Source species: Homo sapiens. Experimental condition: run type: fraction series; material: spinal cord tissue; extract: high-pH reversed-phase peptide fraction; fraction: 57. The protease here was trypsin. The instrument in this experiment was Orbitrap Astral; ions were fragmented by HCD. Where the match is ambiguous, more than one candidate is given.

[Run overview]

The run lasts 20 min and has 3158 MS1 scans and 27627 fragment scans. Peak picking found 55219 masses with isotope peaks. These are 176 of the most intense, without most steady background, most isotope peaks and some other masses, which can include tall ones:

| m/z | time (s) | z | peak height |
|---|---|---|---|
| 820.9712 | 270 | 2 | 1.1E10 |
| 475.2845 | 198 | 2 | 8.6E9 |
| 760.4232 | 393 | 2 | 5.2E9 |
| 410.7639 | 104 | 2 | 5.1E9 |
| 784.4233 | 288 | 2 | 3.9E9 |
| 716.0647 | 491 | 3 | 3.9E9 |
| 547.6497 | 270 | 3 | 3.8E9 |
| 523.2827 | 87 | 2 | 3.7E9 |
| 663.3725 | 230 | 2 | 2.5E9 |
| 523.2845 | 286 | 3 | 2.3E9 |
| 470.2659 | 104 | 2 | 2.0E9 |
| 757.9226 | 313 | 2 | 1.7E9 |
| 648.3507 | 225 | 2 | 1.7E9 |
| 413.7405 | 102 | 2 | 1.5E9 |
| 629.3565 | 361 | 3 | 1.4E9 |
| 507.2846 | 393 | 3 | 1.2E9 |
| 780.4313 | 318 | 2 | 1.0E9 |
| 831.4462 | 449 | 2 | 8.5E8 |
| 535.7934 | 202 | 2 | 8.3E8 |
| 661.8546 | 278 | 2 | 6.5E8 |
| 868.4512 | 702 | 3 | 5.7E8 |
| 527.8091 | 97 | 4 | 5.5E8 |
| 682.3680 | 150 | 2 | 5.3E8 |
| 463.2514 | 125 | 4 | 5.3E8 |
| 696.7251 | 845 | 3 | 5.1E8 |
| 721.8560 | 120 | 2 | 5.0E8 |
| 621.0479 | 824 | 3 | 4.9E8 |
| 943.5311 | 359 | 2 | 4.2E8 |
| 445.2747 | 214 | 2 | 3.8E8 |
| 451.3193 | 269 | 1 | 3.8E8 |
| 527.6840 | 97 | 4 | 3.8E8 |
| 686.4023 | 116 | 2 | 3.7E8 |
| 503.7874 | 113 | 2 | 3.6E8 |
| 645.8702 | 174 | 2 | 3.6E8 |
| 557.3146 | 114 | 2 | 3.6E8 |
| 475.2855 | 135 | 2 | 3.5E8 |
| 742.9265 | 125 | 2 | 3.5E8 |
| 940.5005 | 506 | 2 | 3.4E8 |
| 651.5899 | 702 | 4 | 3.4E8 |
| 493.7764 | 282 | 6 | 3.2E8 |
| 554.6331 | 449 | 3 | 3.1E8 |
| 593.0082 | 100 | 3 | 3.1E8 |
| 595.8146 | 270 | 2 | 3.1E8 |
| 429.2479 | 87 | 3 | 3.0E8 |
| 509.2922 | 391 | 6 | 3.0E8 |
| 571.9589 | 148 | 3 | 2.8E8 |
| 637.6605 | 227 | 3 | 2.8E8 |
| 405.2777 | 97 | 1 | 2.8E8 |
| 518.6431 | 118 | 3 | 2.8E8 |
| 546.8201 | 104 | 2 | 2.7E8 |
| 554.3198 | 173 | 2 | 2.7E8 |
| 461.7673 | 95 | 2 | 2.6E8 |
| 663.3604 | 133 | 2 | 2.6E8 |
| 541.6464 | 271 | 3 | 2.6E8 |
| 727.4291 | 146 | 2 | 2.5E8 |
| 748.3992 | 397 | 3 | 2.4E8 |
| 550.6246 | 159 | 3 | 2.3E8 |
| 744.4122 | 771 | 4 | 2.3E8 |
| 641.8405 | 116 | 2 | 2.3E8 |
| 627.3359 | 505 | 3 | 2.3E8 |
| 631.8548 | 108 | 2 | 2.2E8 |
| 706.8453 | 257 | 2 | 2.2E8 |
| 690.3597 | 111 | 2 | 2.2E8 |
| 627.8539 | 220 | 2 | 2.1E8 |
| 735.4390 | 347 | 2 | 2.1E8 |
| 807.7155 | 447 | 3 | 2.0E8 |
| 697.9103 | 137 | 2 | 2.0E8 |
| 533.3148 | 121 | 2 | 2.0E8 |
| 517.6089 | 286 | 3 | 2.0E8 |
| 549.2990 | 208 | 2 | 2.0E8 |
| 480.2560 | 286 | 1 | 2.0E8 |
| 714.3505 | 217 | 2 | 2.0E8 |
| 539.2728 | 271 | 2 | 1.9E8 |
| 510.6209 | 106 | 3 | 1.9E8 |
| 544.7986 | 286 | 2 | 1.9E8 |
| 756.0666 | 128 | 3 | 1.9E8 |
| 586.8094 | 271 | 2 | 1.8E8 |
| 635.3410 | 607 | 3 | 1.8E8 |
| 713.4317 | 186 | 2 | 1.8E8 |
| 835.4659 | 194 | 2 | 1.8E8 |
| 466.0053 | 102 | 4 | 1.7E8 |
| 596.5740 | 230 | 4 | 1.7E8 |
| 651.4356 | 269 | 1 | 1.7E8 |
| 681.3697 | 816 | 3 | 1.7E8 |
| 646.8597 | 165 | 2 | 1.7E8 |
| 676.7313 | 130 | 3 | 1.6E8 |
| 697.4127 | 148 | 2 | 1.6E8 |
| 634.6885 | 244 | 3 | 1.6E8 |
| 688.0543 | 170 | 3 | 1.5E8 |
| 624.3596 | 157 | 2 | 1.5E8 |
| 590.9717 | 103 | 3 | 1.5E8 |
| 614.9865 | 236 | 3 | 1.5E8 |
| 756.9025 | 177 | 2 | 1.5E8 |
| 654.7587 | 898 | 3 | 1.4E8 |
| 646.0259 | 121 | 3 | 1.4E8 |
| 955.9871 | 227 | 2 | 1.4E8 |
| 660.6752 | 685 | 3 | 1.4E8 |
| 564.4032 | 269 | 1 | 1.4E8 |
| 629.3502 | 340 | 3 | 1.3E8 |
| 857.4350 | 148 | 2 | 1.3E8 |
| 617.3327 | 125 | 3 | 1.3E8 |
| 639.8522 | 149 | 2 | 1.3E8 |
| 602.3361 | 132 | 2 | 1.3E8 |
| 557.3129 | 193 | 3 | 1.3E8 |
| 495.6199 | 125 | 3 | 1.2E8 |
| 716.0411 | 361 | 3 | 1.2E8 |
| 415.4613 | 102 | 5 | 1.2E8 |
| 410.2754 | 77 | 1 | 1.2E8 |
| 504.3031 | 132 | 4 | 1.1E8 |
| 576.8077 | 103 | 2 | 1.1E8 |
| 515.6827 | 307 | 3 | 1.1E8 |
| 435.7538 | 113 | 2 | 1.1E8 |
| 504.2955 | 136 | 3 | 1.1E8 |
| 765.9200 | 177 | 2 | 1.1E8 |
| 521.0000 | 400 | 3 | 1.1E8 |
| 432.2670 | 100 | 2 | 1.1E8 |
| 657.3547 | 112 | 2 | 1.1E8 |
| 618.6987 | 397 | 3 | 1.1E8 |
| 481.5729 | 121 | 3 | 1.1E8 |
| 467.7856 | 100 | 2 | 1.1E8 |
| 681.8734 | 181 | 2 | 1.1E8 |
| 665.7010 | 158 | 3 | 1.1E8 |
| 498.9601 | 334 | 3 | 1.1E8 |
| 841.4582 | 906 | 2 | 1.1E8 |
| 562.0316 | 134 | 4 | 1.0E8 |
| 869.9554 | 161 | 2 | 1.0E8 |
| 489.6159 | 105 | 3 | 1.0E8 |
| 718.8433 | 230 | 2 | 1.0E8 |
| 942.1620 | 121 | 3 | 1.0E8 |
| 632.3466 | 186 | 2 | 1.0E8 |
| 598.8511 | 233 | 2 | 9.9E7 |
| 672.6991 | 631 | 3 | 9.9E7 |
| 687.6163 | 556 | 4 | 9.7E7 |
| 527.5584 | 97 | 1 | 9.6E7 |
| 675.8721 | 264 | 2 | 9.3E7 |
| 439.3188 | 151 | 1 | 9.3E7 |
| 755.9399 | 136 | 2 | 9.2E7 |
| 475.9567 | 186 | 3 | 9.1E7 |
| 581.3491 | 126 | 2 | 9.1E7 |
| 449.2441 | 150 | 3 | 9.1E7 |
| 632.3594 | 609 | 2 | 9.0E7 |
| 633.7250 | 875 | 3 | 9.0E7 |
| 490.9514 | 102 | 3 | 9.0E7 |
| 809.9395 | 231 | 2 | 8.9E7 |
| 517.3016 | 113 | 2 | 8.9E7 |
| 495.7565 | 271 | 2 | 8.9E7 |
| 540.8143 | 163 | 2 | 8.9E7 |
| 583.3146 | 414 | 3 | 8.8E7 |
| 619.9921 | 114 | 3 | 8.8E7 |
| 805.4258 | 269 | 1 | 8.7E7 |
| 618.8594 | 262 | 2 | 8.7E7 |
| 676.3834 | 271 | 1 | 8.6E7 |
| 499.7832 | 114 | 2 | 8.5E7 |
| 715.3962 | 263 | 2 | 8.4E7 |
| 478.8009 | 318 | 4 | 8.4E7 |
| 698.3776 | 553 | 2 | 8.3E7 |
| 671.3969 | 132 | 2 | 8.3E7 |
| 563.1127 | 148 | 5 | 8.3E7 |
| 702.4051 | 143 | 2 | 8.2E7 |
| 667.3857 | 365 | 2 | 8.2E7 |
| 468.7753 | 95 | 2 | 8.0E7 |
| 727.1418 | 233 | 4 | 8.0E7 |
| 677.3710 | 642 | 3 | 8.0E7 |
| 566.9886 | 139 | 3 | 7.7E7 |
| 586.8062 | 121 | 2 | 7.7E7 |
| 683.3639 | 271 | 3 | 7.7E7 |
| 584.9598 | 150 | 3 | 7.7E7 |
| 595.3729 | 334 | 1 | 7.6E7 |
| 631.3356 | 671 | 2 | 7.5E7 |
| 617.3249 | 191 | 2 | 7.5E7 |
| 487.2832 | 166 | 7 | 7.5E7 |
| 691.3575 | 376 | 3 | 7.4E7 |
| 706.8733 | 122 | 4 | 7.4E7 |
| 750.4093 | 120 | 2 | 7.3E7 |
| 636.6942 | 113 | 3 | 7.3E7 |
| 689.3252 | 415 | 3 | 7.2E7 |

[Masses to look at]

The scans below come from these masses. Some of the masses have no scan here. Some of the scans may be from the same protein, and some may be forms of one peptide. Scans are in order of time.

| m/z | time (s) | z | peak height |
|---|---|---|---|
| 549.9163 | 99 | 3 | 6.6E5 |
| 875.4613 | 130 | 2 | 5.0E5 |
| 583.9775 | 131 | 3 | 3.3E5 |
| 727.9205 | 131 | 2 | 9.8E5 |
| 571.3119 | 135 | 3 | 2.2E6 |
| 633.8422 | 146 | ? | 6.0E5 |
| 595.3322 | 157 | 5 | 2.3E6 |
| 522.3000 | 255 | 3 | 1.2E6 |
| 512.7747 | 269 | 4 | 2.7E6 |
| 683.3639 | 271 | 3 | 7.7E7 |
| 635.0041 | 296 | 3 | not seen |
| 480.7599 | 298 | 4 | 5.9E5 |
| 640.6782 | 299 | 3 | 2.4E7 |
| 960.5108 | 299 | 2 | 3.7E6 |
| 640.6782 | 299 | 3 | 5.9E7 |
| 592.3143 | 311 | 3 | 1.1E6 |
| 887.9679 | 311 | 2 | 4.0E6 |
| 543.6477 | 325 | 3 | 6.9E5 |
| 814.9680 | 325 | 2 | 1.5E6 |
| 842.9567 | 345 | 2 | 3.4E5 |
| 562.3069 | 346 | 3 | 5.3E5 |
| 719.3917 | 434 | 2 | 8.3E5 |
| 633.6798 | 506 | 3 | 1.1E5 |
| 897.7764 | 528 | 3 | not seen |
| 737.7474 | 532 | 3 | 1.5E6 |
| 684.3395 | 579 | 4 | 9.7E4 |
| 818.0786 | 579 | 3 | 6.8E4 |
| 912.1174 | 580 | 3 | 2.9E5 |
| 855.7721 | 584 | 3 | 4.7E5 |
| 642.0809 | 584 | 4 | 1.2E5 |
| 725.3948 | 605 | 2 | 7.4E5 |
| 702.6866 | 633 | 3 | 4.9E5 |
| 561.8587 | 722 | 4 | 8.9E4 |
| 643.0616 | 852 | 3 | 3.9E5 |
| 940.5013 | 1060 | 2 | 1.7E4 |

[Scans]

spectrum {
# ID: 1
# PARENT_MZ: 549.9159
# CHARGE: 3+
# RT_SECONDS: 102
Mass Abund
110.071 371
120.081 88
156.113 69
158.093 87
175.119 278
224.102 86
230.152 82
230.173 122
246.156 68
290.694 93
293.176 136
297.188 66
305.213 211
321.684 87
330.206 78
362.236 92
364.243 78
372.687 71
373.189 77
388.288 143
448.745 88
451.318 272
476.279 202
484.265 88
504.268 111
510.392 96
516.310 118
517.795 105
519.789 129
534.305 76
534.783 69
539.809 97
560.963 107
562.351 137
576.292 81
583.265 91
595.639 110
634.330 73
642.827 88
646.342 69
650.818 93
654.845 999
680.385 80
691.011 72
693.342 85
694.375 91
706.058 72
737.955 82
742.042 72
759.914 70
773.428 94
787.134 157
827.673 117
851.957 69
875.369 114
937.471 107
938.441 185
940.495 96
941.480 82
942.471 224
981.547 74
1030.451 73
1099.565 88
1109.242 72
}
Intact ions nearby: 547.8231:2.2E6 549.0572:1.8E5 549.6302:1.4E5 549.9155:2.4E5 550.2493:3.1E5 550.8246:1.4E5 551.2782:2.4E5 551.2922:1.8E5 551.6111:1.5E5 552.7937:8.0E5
Peaks accounted for:
H immonium	110.07
F immonium	120.08
y1-NH3+	158.09
y1+	175.12
whole tag	305.21
b1+	362.24
b2+	476.28
y4+	583.27
y6+	875.37
Proposed peptide: [TMTpro]-GNHC[Carbamidomethyl]EYC[Carbamidomethyl]FTR
ID confidence: 98%
Source protein: N-lysine methyltransferase SMYD2 (SMYD2, Q9NRG4)

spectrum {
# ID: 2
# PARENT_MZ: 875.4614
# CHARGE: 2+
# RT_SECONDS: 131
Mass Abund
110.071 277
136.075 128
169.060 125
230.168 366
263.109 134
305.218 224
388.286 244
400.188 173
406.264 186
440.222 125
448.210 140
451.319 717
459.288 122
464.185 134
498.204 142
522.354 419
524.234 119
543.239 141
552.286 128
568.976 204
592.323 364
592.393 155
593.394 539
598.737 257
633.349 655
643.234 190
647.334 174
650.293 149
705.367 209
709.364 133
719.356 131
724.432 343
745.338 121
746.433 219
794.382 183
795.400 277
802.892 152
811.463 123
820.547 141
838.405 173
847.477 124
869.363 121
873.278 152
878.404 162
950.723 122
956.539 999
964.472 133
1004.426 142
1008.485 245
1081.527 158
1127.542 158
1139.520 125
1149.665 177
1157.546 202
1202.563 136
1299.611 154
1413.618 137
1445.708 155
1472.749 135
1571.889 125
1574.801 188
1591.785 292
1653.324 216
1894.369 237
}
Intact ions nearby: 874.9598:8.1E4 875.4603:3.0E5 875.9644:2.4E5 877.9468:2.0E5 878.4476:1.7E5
Peaks accounted for:
y1+	451.32
y2+	522.35
y3+	593.39
b4-H2O+	719.36
y4+	724.43
b5+	838.41
b7-H2O+	1008.49
b8-H2O+	1139.52
b8+	1157.55
b10+	1299.61
Proposed peptide: [TMTpro]-SESETSTMAAK[TMTpro]
ID confidence: 98%
Source protein: Protein ARK2N (ARK2N, Q96B23)

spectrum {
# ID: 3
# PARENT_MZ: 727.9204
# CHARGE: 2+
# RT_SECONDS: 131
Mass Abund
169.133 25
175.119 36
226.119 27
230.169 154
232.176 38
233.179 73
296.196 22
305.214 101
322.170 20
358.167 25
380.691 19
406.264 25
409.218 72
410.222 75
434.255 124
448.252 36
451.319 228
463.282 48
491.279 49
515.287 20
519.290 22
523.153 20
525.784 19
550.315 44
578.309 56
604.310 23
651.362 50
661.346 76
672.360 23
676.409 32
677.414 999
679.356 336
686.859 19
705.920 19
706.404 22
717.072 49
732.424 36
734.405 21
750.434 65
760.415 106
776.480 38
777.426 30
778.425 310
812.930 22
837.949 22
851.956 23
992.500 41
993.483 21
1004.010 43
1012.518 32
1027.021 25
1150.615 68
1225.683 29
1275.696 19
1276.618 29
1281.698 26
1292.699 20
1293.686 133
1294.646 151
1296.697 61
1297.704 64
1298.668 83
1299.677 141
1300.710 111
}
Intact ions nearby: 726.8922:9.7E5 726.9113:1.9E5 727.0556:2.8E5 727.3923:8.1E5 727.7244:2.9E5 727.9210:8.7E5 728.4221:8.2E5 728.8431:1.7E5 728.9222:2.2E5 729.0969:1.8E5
Peaks accounted for:
whole tag	305.21
a1+	406.26
b1+	434.26
y1+	451.32
a2+	463.28
b2+	491.28
a3+	550.32
b3+	578.31
a4+	651.36
b4-H2O+	661.35
y3+	677.41
b4+	679.36
a5+	750.43
b5-H2O+	760.42
y4+	776.48
b5+	778.43
Proposed peptide: [TMTpro]-EGSTVPEK[TMTpro]
ID confidence: 99%
Source protein: Haptoglobin (HP, P00738)

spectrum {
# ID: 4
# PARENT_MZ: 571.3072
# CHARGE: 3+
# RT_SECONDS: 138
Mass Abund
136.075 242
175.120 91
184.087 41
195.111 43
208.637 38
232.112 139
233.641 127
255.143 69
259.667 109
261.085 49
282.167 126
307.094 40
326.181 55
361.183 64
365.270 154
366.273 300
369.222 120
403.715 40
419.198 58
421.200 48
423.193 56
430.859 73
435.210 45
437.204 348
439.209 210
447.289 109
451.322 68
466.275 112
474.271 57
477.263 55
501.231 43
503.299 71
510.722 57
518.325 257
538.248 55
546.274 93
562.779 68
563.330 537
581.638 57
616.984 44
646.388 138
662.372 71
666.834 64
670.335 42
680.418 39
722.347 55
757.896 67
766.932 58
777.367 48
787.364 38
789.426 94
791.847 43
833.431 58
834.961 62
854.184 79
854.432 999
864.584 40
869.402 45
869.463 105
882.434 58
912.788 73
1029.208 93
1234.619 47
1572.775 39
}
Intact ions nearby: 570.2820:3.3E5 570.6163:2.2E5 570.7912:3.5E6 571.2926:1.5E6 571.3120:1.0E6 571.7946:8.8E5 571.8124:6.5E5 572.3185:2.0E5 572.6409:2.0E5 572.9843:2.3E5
Peaks accounted for:
Y immonium	136.08
y1+	175.12
y4++	233.64
y2-NH3+	255.14
y5++	282.17
y3+	369.22
b2+	447.29
y4+	466.28
b3+	518.33
y5+	563.33
b4+	646.39
y7+	789.43
Proposed peptide: [TMTpro]-AAAQYNPEPPPPR
ID confidence: 99%
Source protein: Calpain small subunit 1 (CAPNS1, P04632)

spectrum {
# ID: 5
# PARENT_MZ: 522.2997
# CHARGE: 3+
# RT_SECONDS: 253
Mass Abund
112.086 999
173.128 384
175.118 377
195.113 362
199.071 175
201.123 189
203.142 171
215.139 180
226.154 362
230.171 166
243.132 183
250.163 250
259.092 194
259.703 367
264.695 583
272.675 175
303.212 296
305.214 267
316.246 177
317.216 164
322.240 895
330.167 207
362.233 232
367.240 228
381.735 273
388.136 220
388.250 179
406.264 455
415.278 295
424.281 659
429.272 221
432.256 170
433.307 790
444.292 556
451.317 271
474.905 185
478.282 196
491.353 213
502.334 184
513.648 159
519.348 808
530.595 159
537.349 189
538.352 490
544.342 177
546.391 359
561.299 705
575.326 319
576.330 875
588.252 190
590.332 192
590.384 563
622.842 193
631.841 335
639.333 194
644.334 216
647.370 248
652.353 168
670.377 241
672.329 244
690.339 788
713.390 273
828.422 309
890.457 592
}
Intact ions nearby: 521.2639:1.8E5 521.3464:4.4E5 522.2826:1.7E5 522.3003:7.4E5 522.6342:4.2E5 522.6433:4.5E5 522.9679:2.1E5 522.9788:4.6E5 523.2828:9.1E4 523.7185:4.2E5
Peaks accounted for:
R-NH3 immonium	112.09
y1+	175.12
b2-H2O++	264.70
whole tag	305.21
b4++	381.74
b5++	432.26
b2+	546.39
y8+	890.46
Proposed peptide: K[TMTpro]LESTLDGLER
ID confidence: 60%
Lower-ranked matches: other (40%)
Source protein: Nesprin-1 (SYNE1, Q8NF91), if the peptide is right

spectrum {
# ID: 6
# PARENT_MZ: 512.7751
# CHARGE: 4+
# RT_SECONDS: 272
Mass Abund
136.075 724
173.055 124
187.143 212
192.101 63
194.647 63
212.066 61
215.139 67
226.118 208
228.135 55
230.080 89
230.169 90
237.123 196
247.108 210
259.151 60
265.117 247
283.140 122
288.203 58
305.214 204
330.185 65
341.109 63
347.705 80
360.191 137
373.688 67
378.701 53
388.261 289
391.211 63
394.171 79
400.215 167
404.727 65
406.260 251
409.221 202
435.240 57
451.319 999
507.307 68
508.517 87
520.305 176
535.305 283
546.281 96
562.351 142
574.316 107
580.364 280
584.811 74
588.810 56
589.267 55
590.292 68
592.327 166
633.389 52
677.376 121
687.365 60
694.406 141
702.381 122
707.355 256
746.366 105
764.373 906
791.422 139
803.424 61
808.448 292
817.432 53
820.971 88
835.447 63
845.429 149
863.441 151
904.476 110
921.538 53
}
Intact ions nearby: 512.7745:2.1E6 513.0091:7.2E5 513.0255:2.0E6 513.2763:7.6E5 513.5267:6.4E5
Peaks accounted for:
Y immonium	136.08
int. GD	173.06
int. TL-CO	187.14
int. TL	215.14
int. LN	228.14
int. YT-CO	237.12
int. YT-H2O	247.11
int. YT	265.12
whole tag	305.21
y3++	347.71
y4++	404.73
b1+	406.26
y1+	451.32
a2+	507.31
precursor-NH3++++	508.52
b2+	535.31
y2-H2O+	562.35
b3-H2O+	574.32
y2+	580.36
y7-NH3++	584.81
b3+	592.33
y3-NH3+	677.38
y3+	694.41
b4+	707.36
b5-H2O+	746.37
b5+	764.37
y4-NH3+	791.42
y4+	808.45
a6+	835.45
b6-H2O+	845.43
b6+	863.44
y5+	921.54
Proposed peptide: [TMTpro]-TEGDGVYTLNNEK[TMTpro]
ID confidence: 99%
Source protein: Haptoglobin (HP, P00738)

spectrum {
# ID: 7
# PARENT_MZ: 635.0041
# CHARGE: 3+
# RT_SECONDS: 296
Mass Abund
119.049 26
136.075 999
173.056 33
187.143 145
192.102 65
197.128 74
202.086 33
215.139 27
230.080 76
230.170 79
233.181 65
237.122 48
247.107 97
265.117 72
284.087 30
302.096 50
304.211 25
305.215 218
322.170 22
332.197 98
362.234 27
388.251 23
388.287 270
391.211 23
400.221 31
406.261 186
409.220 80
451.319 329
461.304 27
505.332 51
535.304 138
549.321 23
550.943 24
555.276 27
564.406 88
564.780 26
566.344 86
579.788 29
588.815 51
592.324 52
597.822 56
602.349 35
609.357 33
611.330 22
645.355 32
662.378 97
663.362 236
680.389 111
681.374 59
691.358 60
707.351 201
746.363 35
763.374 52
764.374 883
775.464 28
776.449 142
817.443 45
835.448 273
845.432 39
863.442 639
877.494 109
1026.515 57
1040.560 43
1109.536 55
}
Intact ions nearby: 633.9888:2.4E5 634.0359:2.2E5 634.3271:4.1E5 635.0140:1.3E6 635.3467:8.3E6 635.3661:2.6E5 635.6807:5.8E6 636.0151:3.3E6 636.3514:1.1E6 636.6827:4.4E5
Peaks accounted for:
Y immonium	136.08
int. GD	173.06
int. TL-CO	187.14
int. TL-H2O	197.13
int. TL	215.14
int. YT-CO	237.12
int. YT-H2O	247.11
int. YT	265.12
int. EGD-H2O	284.09
int. EGD	302.10
whole tag	305.22
b1+	406.26
y1+	451.32
b2+	535.30
y2-NH3+	549.32
y2+	566.34
b3+	592.32
y3-H2O+	645.36
y3+	663.36
b4+	707.35
b5-H2O+	746.36
b5+	764.37
y4+	776.45
a6+	835.45
b6-H2O+	845.43
b6+	863.44
y5+	877.49
y6+	1040.56
b8-H2O+	1109.54
Proposed peptide: [TMTpro]-TEGDGVYTLN[Ammonia-loss]DK[TMTpro]
ID confidence: 65%
Lower-ranked matches: other (35%)
Source protein: Haptoglobin (HP, P00738) (or a close relative), if the peptide is right

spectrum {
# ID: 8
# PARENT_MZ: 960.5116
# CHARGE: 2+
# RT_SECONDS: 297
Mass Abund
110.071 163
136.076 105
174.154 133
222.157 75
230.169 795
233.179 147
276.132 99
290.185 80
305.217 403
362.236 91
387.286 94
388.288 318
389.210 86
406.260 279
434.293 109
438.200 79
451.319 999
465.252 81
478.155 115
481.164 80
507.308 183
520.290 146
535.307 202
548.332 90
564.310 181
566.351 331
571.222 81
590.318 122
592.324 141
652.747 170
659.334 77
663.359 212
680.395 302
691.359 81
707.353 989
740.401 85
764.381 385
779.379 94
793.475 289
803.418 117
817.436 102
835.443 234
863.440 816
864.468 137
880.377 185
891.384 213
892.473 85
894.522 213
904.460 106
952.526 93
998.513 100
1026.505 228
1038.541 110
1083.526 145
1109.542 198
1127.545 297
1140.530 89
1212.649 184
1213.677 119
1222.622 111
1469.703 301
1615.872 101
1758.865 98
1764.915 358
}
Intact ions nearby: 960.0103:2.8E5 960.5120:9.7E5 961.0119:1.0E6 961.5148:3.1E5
Peaks accounted for:
Y immonium	136.08
whole tag	305.22
b1+	406.26
y1-NH3+	434.29
y1+	451.32
a2+	507.31
y6-H2O++	520.29
b2+	535.31
y2-H2O+	548.33
y2+	566.35
b3+	592.32
y3-NH3+	663.36
y3+	680.40
b4+	707.35
b5+	764.38
y4+	793.48
a6+	835.44
b6+	863.44
y5+	894.52
a7+	998.51
b7+	1026.51
b8-H2O+	1109.54
b8+	1127.55
y8+	1213.68
b9-H2O+	1222.62
b11+	1469.70
Proposed peptide: [TMTpro]-TEGDGVYTLNDK[TMTpro]
ID confidence: 99%
Source protein: Haptoglobin (HP, P00738) (or a close relative)

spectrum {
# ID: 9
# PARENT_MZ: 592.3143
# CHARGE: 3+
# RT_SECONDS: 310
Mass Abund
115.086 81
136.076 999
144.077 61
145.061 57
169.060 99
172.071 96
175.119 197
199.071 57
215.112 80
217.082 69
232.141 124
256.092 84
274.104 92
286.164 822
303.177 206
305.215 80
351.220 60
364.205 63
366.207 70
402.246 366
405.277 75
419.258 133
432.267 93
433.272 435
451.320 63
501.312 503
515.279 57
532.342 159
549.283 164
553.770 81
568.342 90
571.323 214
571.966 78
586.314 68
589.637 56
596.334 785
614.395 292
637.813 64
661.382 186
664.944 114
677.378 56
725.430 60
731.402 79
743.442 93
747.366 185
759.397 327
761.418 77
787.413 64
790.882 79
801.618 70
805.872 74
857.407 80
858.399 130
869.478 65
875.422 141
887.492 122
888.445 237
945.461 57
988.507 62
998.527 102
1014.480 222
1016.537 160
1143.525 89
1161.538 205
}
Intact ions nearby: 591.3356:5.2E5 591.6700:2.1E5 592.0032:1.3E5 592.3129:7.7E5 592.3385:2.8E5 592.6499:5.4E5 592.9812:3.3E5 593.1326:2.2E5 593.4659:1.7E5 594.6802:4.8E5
Peaks accounted for:
Y immonium	136.08
int. GS	145.06
y1+	175.12
int. SE-H2O	199.07
y2-NH3+	215.11
int. SE	217.08
y2+	232.14
int. EGS-H2O	256.09
int. EGS	274.10
y3+	303.18
whole tag	305.22
y4+	402.25
a1+	405.28
b1+	433.27
y5+	501.31
a2+	568.34
precursor-H2O+++	586.31
b2+	596.33
y6+	614.40
y7-H2O+	725.43
a3+	731.40
y7+	743.44
b3+	759.40
y9-H2O+	869.48
y9+	887.49
b4+	888.45
b5+	945.46
y10-H2O+	998.53
b6-H2O+	1014.48
y10+	1016.54
b7-H2O+	1143.53
b7+	1161.54
Proposed peptide: [TMTpro]-QYYEGSEIVVAGR
ID confidence: 99%
Source protein: Inter-alpha-trypsin inhibitor heavy chain H1 (ITIH1, P19827)

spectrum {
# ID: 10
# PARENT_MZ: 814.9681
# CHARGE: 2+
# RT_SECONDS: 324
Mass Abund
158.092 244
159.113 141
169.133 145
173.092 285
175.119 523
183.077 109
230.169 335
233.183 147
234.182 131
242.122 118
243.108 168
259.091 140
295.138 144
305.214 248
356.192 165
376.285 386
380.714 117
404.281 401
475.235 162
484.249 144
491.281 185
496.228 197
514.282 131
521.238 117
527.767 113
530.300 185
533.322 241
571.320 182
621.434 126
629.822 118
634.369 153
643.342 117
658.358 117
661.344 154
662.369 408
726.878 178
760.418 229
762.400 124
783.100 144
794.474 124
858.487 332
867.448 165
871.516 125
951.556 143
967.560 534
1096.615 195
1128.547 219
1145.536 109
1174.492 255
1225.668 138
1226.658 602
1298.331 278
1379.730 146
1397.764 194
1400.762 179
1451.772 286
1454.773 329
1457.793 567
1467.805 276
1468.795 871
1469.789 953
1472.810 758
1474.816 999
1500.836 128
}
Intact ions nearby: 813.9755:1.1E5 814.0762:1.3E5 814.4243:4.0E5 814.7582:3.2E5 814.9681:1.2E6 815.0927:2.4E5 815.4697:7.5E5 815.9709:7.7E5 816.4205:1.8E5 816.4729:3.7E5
Peaks accounted for:
y1-NH3+	158.09
y1+	175.12
whole tag	305.21
int. LQN	356.19
a1+	376.29
b1+	404.28
int. LQNQ	484.25
y4+	530.30
b2+	533.32
a3+	634.37
y5+	658.36
b3+	662.37
b5+	858.49
y8+	967.56
y9+	1096.62
y10+	1225.67
Proposed peptide: [TMTpro]-VEEPVLQNQIR
ID confidence: 99%
Source protein: Arf-GAP with GTPase, ANK repeat and PH domain-containing protein 1 (AGAP1, Q9UPQ3)

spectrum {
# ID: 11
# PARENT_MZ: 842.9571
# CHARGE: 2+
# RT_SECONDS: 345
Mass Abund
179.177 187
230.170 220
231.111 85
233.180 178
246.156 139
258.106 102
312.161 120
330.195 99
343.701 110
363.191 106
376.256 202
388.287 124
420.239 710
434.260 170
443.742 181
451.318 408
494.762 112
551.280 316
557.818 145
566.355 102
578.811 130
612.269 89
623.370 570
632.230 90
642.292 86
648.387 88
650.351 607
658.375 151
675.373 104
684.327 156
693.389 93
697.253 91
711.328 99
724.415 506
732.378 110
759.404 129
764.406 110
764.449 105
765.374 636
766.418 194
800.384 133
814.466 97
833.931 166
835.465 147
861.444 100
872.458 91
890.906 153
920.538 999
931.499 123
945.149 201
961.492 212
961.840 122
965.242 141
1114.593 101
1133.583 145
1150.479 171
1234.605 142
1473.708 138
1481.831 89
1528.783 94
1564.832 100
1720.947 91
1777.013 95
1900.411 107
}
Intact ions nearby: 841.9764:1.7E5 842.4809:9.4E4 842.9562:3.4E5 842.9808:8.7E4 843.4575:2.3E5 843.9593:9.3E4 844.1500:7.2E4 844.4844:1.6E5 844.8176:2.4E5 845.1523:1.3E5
Peaks accounted for:
b1+	420.24
y1+	451.32
b2+	551.28
y2+	566.36
y3+	623.37
b3+	650.35
y4+	724.42
b4+	765.37
y6+	920.54
b6+	961.49
b9+	1234.61
Proposed peptide: [TMTpro]-DMVDPVTGDK[TMTpro]
ID confidence: 99%
Source protein: Nitric oxide synthase-interacting protein (NOSIP, Q9Y314)

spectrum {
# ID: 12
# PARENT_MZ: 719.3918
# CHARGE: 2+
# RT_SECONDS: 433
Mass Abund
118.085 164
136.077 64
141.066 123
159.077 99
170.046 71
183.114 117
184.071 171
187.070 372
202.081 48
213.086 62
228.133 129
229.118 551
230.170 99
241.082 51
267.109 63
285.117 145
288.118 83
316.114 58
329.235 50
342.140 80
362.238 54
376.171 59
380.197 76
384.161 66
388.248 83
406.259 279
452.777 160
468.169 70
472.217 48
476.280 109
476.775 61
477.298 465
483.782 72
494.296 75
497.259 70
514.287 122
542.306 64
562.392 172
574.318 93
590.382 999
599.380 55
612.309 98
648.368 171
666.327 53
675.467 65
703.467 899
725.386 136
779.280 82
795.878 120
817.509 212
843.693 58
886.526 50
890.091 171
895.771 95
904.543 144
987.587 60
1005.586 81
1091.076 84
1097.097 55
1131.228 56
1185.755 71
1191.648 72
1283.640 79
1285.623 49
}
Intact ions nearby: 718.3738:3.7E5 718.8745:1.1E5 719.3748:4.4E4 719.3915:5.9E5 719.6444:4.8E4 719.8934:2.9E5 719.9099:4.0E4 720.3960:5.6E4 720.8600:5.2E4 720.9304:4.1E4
Peaks accounted for:
y1+	118.09
int. TG-H2O	141.07
int. TG	159.08
int. NS-H2O	184.07
int. GE	187.07
int. NS	202.08
int. IN	228.13
y2-H2O+	229.12
int. TGE	288.12
int. GEE	316.11
y3+	376.17
b1+	406.26
b2+	477.30
a3+	562.39
b3+	590.38
a4+	675.47
b4+	703.47
b5+	817.51
b6-H2O+	886.53
b6+	904.54
b7-H2O+	987.59
b7+	1005.59
b9+	1191.65
Proposed peptide: [TMTpro]-TALINSTGEEV
ID confidence: 99%
Source protein: Prelamin-A/C (LMNA, P02545)

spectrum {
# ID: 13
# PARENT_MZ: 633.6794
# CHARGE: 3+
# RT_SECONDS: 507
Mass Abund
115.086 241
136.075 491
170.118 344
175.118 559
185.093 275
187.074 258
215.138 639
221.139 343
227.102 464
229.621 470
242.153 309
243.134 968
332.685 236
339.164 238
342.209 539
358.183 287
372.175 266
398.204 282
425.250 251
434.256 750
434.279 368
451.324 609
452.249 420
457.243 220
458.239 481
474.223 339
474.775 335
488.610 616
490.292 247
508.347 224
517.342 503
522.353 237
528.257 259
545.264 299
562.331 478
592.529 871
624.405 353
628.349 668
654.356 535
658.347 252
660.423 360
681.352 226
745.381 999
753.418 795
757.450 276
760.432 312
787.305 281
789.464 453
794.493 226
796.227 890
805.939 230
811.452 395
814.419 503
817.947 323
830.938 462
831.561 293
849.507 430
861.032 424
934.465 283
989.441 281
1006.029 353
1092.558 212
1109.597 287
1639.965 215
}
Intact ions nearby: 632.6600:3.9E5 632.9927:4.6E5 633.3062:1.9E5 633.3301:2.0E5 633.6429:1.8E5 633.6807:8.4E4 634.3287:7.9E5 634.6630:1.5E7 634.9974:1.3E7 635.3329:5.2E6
Peaks accounted for: none
Proposed peptide: unidentified

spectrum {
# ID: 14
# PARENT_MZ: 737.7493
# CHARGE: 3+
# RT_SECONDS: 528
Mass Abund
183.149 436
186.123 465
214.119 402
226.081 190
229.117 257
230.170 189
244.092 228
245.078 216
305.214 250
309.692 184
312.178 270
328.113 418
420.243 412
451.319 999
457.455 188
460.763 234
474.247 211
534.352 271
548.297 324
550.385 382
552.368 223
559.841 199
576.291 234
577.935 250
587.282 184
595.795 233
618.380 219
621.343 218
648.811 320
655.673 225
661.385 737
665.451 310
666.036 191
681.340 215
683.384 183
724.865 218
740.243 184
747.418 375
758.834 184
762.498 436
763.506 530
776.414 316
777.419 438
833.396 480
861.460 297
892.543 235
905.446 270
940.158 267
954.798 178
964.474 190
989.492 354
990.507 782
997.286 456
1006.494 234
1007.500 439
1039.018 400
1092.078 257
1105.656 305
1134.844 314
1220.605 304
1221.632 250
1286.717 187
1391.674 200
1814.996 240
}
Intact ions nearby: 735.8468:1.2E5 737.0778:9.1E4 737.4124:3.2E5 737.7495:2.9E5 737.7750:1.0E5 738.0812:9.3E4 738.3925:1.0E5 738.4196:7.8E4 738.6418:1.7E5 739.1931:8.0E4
Peaks accounted for:
whole tag	305.21
b1+	420.24
y1+	451.32
y2+	550.39
b3+	618.38
b4+	747.42
b5+	861.46
b6+	990.51
Proposed peptide: [TMTpro]-DVVENEEASASIIVK[TMTpro]
ID confidence: 99%
Source protein: Dihydropteridine reductase (QDPR, P09417)

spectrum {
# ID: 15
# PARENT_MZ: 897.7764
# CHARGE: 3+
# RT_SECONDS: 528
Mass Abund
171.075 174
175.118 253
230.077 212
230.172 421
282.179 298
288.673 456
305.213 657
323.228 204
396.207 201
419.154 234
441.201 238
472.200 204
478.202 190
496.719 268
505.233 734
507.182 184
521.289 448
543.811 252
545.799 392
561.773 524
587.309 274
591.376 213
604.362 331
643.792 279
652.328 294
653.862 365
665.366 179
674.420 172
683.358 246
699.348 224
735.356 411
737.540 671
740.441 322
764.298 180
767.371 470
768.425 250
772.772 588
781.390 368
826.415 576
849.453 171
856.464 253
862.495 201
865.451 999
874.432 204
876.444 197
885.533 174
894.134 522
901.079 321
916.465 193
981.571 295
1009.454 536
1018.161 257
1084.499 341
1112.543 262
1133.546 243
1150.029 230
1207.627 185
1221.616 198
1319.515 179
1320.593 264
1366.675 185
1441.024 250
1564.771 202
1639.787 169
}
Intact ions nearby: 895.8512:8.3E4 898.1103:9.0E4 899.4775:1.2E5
Peaks accounted for:
y1+	175.12
whole tag	305.21
b2+	521.29
b3+	652.33
y12++	735.36
b4+	767.37
y7-H2O+	916.47
b6+	1009.45
b8+	1221.62
Proposed peptide: [TMTpro]-TDMDNQIVVSDYAQ[Deamidated]M[Oxidation]DRVLR with an M+1 precursor
ID confidence: 60%
Lower-ranked matches: other (40%)
Source protein: T-complex protein 1 subunit delta (CCT4, P50991), if the peptide is right

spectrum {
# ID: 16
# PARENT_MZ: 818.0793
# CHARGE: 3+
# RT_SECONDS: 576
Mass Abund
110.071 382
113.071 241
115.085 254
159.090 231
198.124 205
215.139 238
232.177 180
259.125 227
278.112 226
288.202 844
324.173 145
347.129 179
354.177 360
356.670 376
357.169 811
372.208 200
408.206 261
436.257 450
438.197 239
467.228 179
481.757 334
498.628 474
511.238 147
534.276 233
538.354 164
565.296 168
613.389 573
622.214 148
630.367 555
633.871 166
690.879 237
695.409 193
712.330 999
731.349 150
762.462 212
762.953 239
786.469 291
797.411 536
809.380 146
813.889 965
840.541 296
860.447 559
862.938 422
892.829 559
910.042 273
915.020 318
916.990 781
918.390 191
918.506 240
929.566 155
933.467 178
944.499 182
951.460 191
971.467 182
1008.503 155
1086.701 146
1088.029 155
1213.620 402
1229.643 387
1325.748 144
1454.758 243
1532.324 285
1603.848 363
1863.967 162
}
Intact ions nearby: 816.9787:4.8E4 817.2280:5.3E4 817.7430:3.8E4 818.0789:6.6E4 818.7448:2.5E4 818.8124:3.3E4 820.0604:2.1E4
Peaks accounted for:
y2+	288.20
int. PQQ	354.18
b1+	436.26
b2+	565.30
b3+	712.33
b4+	809.38
y7+	860.45
b6-CH4SO+	933.47
y8-NH3+	971.47
y10+	1229.64
y12+	1454.76
Proposed peptide: [TMTpro]-MEM[Oxidation]PSTPQQLQNLTEDIR with an M+1 precursor
ID confidence: 85%
Lower-ranked matches: other (15%)
Source protein: Laminin subunit beta-1 (LAMB1, P07942)

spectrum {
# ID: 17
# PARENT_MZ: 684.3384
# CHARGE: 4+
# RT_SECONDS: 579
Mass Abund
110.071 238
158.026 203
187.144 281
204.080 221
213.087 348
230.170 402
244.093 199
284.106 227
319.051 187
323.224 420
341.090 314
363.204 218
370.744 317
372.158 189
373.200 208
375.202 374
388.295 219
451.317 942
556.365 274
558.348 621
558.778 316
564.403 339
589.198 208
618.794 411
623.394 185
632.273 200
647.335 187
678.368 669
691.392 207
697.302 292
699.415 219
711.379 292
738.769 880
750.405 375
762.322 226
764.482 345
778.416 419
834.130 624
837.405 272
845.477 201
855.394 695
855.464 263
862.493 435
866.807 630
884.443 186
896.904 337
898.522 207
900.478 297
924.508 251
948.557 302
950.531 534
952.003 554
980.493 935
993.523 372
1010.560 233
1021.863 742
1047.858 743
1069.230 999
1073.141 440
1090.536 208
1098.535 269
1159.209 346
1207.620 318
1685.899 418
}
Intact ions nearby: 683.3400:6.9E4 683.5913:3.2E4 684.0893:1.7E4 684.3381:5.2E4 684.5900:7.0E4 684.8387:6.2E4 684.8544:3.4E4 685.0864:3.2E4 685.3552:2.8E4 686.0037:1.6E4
Peaks accounted for:
y1+	451.32
y2+	564.40
y4+	764.48
b5+	862.49
y5+	924.51
b6+	993.52
b7-NH3+	1090.54
Proposed peptide: [TMTpro]-VEESLMNC[Carbamidomethyl]AQNETC[Carbamidomethyl]EALK[TMTpro]
ID confidence: 90%
Source protein: Nesprin-1 (SYNE1, Q8NF91)

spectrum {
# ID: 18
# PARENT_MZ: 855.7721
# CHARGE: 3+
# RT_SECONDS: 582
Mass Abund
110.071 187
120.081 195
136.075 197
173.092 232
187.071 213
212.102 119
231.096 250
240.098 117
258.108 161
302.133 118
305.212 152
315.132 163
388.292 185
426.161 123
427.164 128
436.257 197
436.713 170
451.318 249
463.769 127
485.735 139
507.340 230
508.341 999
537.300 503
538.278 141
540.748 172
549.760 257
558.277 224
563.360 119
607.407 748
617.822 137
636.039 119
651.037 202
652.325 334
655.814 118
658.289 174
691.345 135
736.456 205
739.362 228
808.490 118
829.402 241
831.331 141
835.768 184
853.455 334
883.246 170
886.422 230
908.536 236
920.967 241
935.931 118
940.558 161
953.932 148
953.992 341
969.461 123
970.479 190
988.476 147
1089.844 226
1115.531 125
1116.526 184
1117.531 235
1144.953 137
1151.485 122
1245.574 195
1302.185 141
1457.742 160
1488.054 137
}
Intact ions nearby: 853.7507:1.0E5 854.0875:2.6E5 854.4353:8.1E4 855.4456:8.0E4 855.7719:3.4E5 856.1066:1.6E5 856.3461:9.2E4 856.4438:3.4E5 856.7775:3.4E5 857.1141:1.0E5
Peaks accounted for:
F immonium	120.08
int. TAE	302.13
whole tag	305.21
int. QAD	315.13
b1+	436.26
y1+	451.32
y2+	508.34
b2+	537.30
y3+	607.41
b3+	652.33
y4+	736.46
b4+	739.36
b5+	886.42
y6+	908.54
b6-H2O+	969.46
b7+	1116.53
b7+ isotope	1117.53
Proposed peptide: [TMTpro]-MTDSFTEQADQVTAEVGK[TMTpro]
ID confidence: 99%
Source protein: Dihydropteridine reductase (QDPR, P09417)

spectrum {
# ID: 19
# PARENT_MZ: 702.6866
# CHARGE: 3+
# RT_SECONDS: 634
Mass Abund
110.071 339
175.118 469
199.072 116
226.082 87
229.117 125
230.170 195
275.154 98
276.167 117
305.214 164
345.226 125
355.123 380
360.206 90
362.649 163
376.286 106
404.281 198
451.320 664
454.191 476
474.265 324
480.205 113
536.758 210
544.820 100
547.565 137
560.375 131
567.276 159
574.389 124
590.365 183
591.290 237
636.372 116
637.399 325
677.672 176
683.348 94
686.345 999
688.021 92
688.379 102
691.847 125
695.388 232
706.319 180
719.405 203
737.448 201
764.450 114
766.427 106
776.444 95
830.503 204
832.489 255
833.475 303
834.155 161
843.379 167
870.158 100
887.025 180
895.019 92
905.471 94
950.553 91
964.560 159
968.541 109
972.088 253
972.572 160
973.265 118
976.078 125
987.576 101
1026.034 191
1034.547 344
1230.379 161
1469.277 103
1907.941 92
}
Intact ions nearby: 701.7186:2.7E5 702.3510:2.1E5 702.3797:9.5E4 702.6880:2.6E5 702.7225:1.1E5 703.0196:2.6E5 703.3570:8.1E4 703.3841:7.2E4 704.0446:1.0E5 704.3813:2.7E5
Peaks accounted for:
H immonium	110.07
y1+	175.12
whole tag	305.21
a1+	376.29
b1+	404.28
b2+	590.37
y5+	591.29
y6+	706.32
b3+	719.41
b4+	832.49
y7+	843.38
b6+	1034.55
Proposed peptide: [TMTpro]-VWELSDIDHDGMLDR with an M+1 precursor
ID confidence: 90%
Source protein: Epidermal growth factor receptor substrate 15 (EPS15, P42566)

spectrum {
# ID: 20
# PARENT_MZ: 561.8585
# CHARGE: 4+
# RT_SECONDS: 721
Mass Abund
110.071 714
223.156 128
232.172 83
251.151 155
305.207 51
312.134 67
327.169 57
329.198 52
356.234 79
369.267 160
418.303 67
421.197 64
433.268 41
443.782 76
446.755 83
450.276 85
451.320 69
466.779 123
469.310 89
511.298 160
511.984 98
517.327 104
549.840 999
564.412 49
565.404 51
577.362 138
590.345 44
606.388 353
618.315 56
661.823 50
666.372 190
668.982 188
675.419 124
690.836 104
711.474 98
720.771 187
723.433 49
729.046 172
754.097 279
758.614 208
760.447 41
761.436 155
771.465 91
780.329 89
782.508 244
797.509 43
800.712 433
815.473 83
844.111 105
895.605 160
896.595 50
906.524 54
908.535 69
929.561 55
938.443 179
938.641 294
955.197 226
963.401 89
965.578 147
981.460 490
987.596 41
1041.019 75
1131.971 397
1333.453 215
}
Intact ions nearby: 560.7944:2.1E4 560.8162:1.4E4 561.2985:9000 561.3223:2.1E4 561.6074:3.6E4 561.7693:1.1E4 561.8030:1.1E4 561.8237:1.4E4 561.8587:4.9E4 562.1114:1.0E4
Peaks accounted for:
H immonium	110.07
y3++	356.23
b1++	369.27
b6+++	450.28
y1+	451.32
b4++	549.84
y2+	564.41
b5++	606.39
y3+	711.47
y4+	782.51
y5+	895.61
Proposed peptide: [TMTpro]-K[TMTpro]VFDIHLAFLK[TMTpro] with an M+1 precursor
ID confidence: 99%
Source protein: Dedicator of cytokinesis protein 11 (DOCK11, Q5JSL3)

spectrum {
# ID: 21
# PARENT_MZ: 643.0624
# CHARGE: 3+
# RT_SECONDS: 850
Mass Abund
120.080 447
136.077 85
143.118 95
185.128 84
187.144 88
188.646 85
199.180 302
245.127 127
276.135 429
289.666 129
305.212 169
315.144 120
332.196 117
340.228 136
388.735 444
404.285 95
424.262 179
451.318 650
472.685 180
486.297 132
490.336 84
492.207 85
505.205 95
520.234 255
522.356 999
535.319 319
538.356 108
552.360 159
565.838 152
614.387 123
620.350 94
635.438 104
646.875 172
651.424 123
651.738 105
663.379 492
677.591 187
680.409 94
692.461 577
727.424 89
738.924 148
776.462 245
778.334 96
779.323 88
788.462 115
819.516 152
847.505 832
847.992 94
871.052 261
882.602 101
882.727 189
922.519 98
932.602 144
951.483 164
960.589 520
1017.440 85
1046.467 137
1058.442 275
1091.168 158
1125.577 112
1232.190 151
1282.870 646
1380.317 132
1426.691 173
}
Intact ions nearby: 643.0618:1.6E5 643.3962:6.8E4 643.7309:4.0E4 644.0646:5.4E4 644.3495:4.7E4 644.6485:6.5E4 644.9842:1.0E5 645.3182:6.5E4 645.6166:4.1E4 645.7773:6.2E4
Peaks accounted for:
F immonium	120.08
whole tag	305.21
int. ALF	332.20
b1+	404.29
y1+	451.32
y2+	522.36
b2+	535.32
y3+	635.44
b3+	663.38
y4+	692.46
b4+	776.46
b5+	847.51
b6+	960.59
Proposed peptide: [TMTpro]-VMQLALFQGIAK[TMTpro]
ID confidence: 99%
Source protein: Peptidylprolyl isomerase domain and WD repeat-containing protein 1 (PPWD1, Q96BP3)

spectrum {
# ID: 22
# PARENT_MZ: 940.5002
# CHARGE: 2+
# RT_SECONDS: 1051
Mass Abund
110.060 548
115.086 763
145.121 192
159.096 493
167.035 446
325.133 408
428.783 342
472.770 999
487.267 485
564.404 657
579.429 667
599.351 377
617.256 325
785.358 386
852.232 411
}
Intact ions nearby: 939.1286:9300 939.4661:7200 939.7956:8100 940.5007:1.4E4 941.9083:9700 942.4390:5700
Peaks accounted for: none
Proposed peptide: none found

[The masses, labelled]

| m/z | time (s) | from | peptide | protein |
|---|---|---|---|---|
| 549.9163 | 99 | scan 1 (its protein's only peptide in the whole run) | [TMTpro]-GNHC[Carbamidomethyl]EYC[Carbamidomethyl]FTR | SMYD2 (rests on one peptide) |
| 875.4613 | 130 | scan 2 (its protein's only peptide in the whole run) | [TMTpro]-SESETSTMAAK[TMTpro] | ARK2N (rests on one peptide) |
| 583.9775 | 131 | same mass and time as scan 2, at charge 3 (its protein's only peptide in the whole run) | [TMTpro]-SESETSTMAAK[TMTpro] | ARK2N (rests on one peptide) |
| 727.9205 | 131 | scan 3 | [TMTpro]-EGSTVPEK[TMTpro] | HP |
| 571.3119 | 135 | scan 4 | [TMTpro]-AAAQYNPEPPPPR | CAPNS1 |
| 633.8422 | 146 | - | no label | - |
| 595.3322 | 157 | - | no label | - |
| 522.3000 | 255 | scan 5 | K[TMTpro]LESTLDGLER (uncertain) | SYNE1, if the peptide is right |
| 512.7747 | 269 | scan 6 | [TMTpro]-TEGDGVYTLNNEK[TMTpro] | HP |
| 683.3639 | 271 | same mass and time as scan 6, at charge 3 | [TMTpro]-TEGDGVYTLNNEK[TMTpro] | HP |
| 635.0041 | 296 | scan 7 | [TMTpro]-TEGDGVYTLN[Ammonia-loss]DK[TMTpro] (uncertain) | HP (or a close relative), if the peptide is right |
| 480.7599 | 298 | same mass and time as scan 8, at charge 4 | [TMTpro]-TEGDGVYTLNDK[TMTpro] | HP (or a close relative) |
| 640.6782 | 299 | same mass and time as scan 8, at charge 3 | [TMTpro]-TEGDGVYTLNDK[TMTpro] | HP (or a close relative) |
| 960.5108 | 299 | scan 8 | [TMTpro]-TEGDGVYTLNDK[TMTpro] | HP (or a close relative) |
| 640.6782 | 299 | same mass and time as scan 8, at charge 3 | [TMTpro]-TEGDGVYTLNDK[TMTpro] | HP (or a close relative) |
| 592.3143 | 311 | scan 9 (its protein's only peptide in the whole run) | [TMTpro]-QYYEGSEIVVAGR | ITIH1 (rests on one peptide) |
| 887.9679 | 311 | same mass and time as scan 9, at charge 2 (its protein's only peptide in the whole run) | [TMTpro]-QYYEGSEIVVAGR | ITIH1 (rests on one peptide) |
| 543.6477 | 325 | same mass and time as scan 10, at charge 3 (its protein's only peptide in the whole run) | [TMTpro]-VEEPVLQNQIR | AGAP1 (rests on one peptide) |
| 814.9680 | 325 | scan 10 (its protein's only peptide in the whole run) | [TMTpro]-VEEPVLQNQIR | AGAP1 (rests on one peptide) |
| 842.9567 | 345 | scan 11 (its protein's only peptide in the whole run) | [TMTpro]-DMVDPVTGDK[TMTpro] | NOSIP (rests on one peptide) |
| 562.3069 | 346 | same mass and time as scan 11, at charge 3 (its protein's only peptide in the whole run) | [TMTpro]-DMVDPVTGDK[TMTpro] | NOSIP (rests on one peptide) |
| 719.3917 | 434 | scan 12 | [TMTpro]-TALINSTGEEV | LMNA |
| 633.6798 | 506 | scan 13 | no label | - |
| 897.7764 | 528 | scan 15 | [TMTpro]-TDMDNQIVVSDYAQ[Deamidated]M[Oxidation]DRVLR with an M+1 precursor (uncertain) | CCT4, if the peptide is right |
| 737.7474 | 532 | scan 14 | [TMTpro]-DVVENEEASASIIVK[TMTpro] | QDPR |
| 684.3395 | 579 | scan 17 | [TMTpro]-VEESLMNC[Carbamidomethyl]AQNETC[Carbamidomethyl]EALK[TMTpro] | SYNE1 |
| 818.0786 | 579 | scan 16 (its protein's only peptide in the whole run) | [TMTpro]-MEM[Oxidation]PSTPQQLQNLTEDIR with an M+1 precursor | LAMB1 (rests on one peptide) |
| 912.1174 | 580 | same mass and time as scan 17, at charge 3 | [TMTpro]-VEESLMNC[Carbamidomethyl]AQNETC[Carbamidomethyl]EALK[TMTpro] | SYNE1 |
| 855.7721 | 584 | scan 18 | [TMTpro]-MTDSFTEQADQVTAEVGK[TMTpro] | QDPR |
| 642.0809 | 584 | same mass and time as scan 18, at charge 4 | [TMTpro]-MTDSFTEQADQVTAEVGK[TMTpro] | QDPR |
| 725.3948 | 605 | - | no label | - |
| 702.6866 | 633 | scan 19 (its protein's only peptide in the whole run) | [TMTpro]-VWELSDIDHDGMLDR with an M+1 precursor | EPS15 (rests on one peptide) |
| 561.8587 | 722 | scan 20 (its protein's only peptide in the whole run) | [TMTpro]-K[TMTpro]VFDIHLAFLK[TMTpro] with an M+1 precursor | DOCK11 (rests on one peptide) |
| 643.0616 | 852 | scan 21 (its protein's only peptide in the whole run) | [TMTpro]-VMQLALFQGIAK[TMTpro] | PPWD1 (rests on one peptide) |
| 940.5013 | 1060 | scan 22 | no label | - |

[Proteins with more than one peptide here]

- Scans 3, 6 and 8: 3 peptides of Haptoglobin (HP, P00738). These scans cover residues 60-71, 119-131 and 314-321 of its 406 residues. 1 of the peptides could also come from a close relative. Scan 7 may belong here too.
- Scans 14 and 18: 2 peptides of Dihydropteridine reductase (QDPR, P09417). These scans cover residues 41-73 of its 244 residues.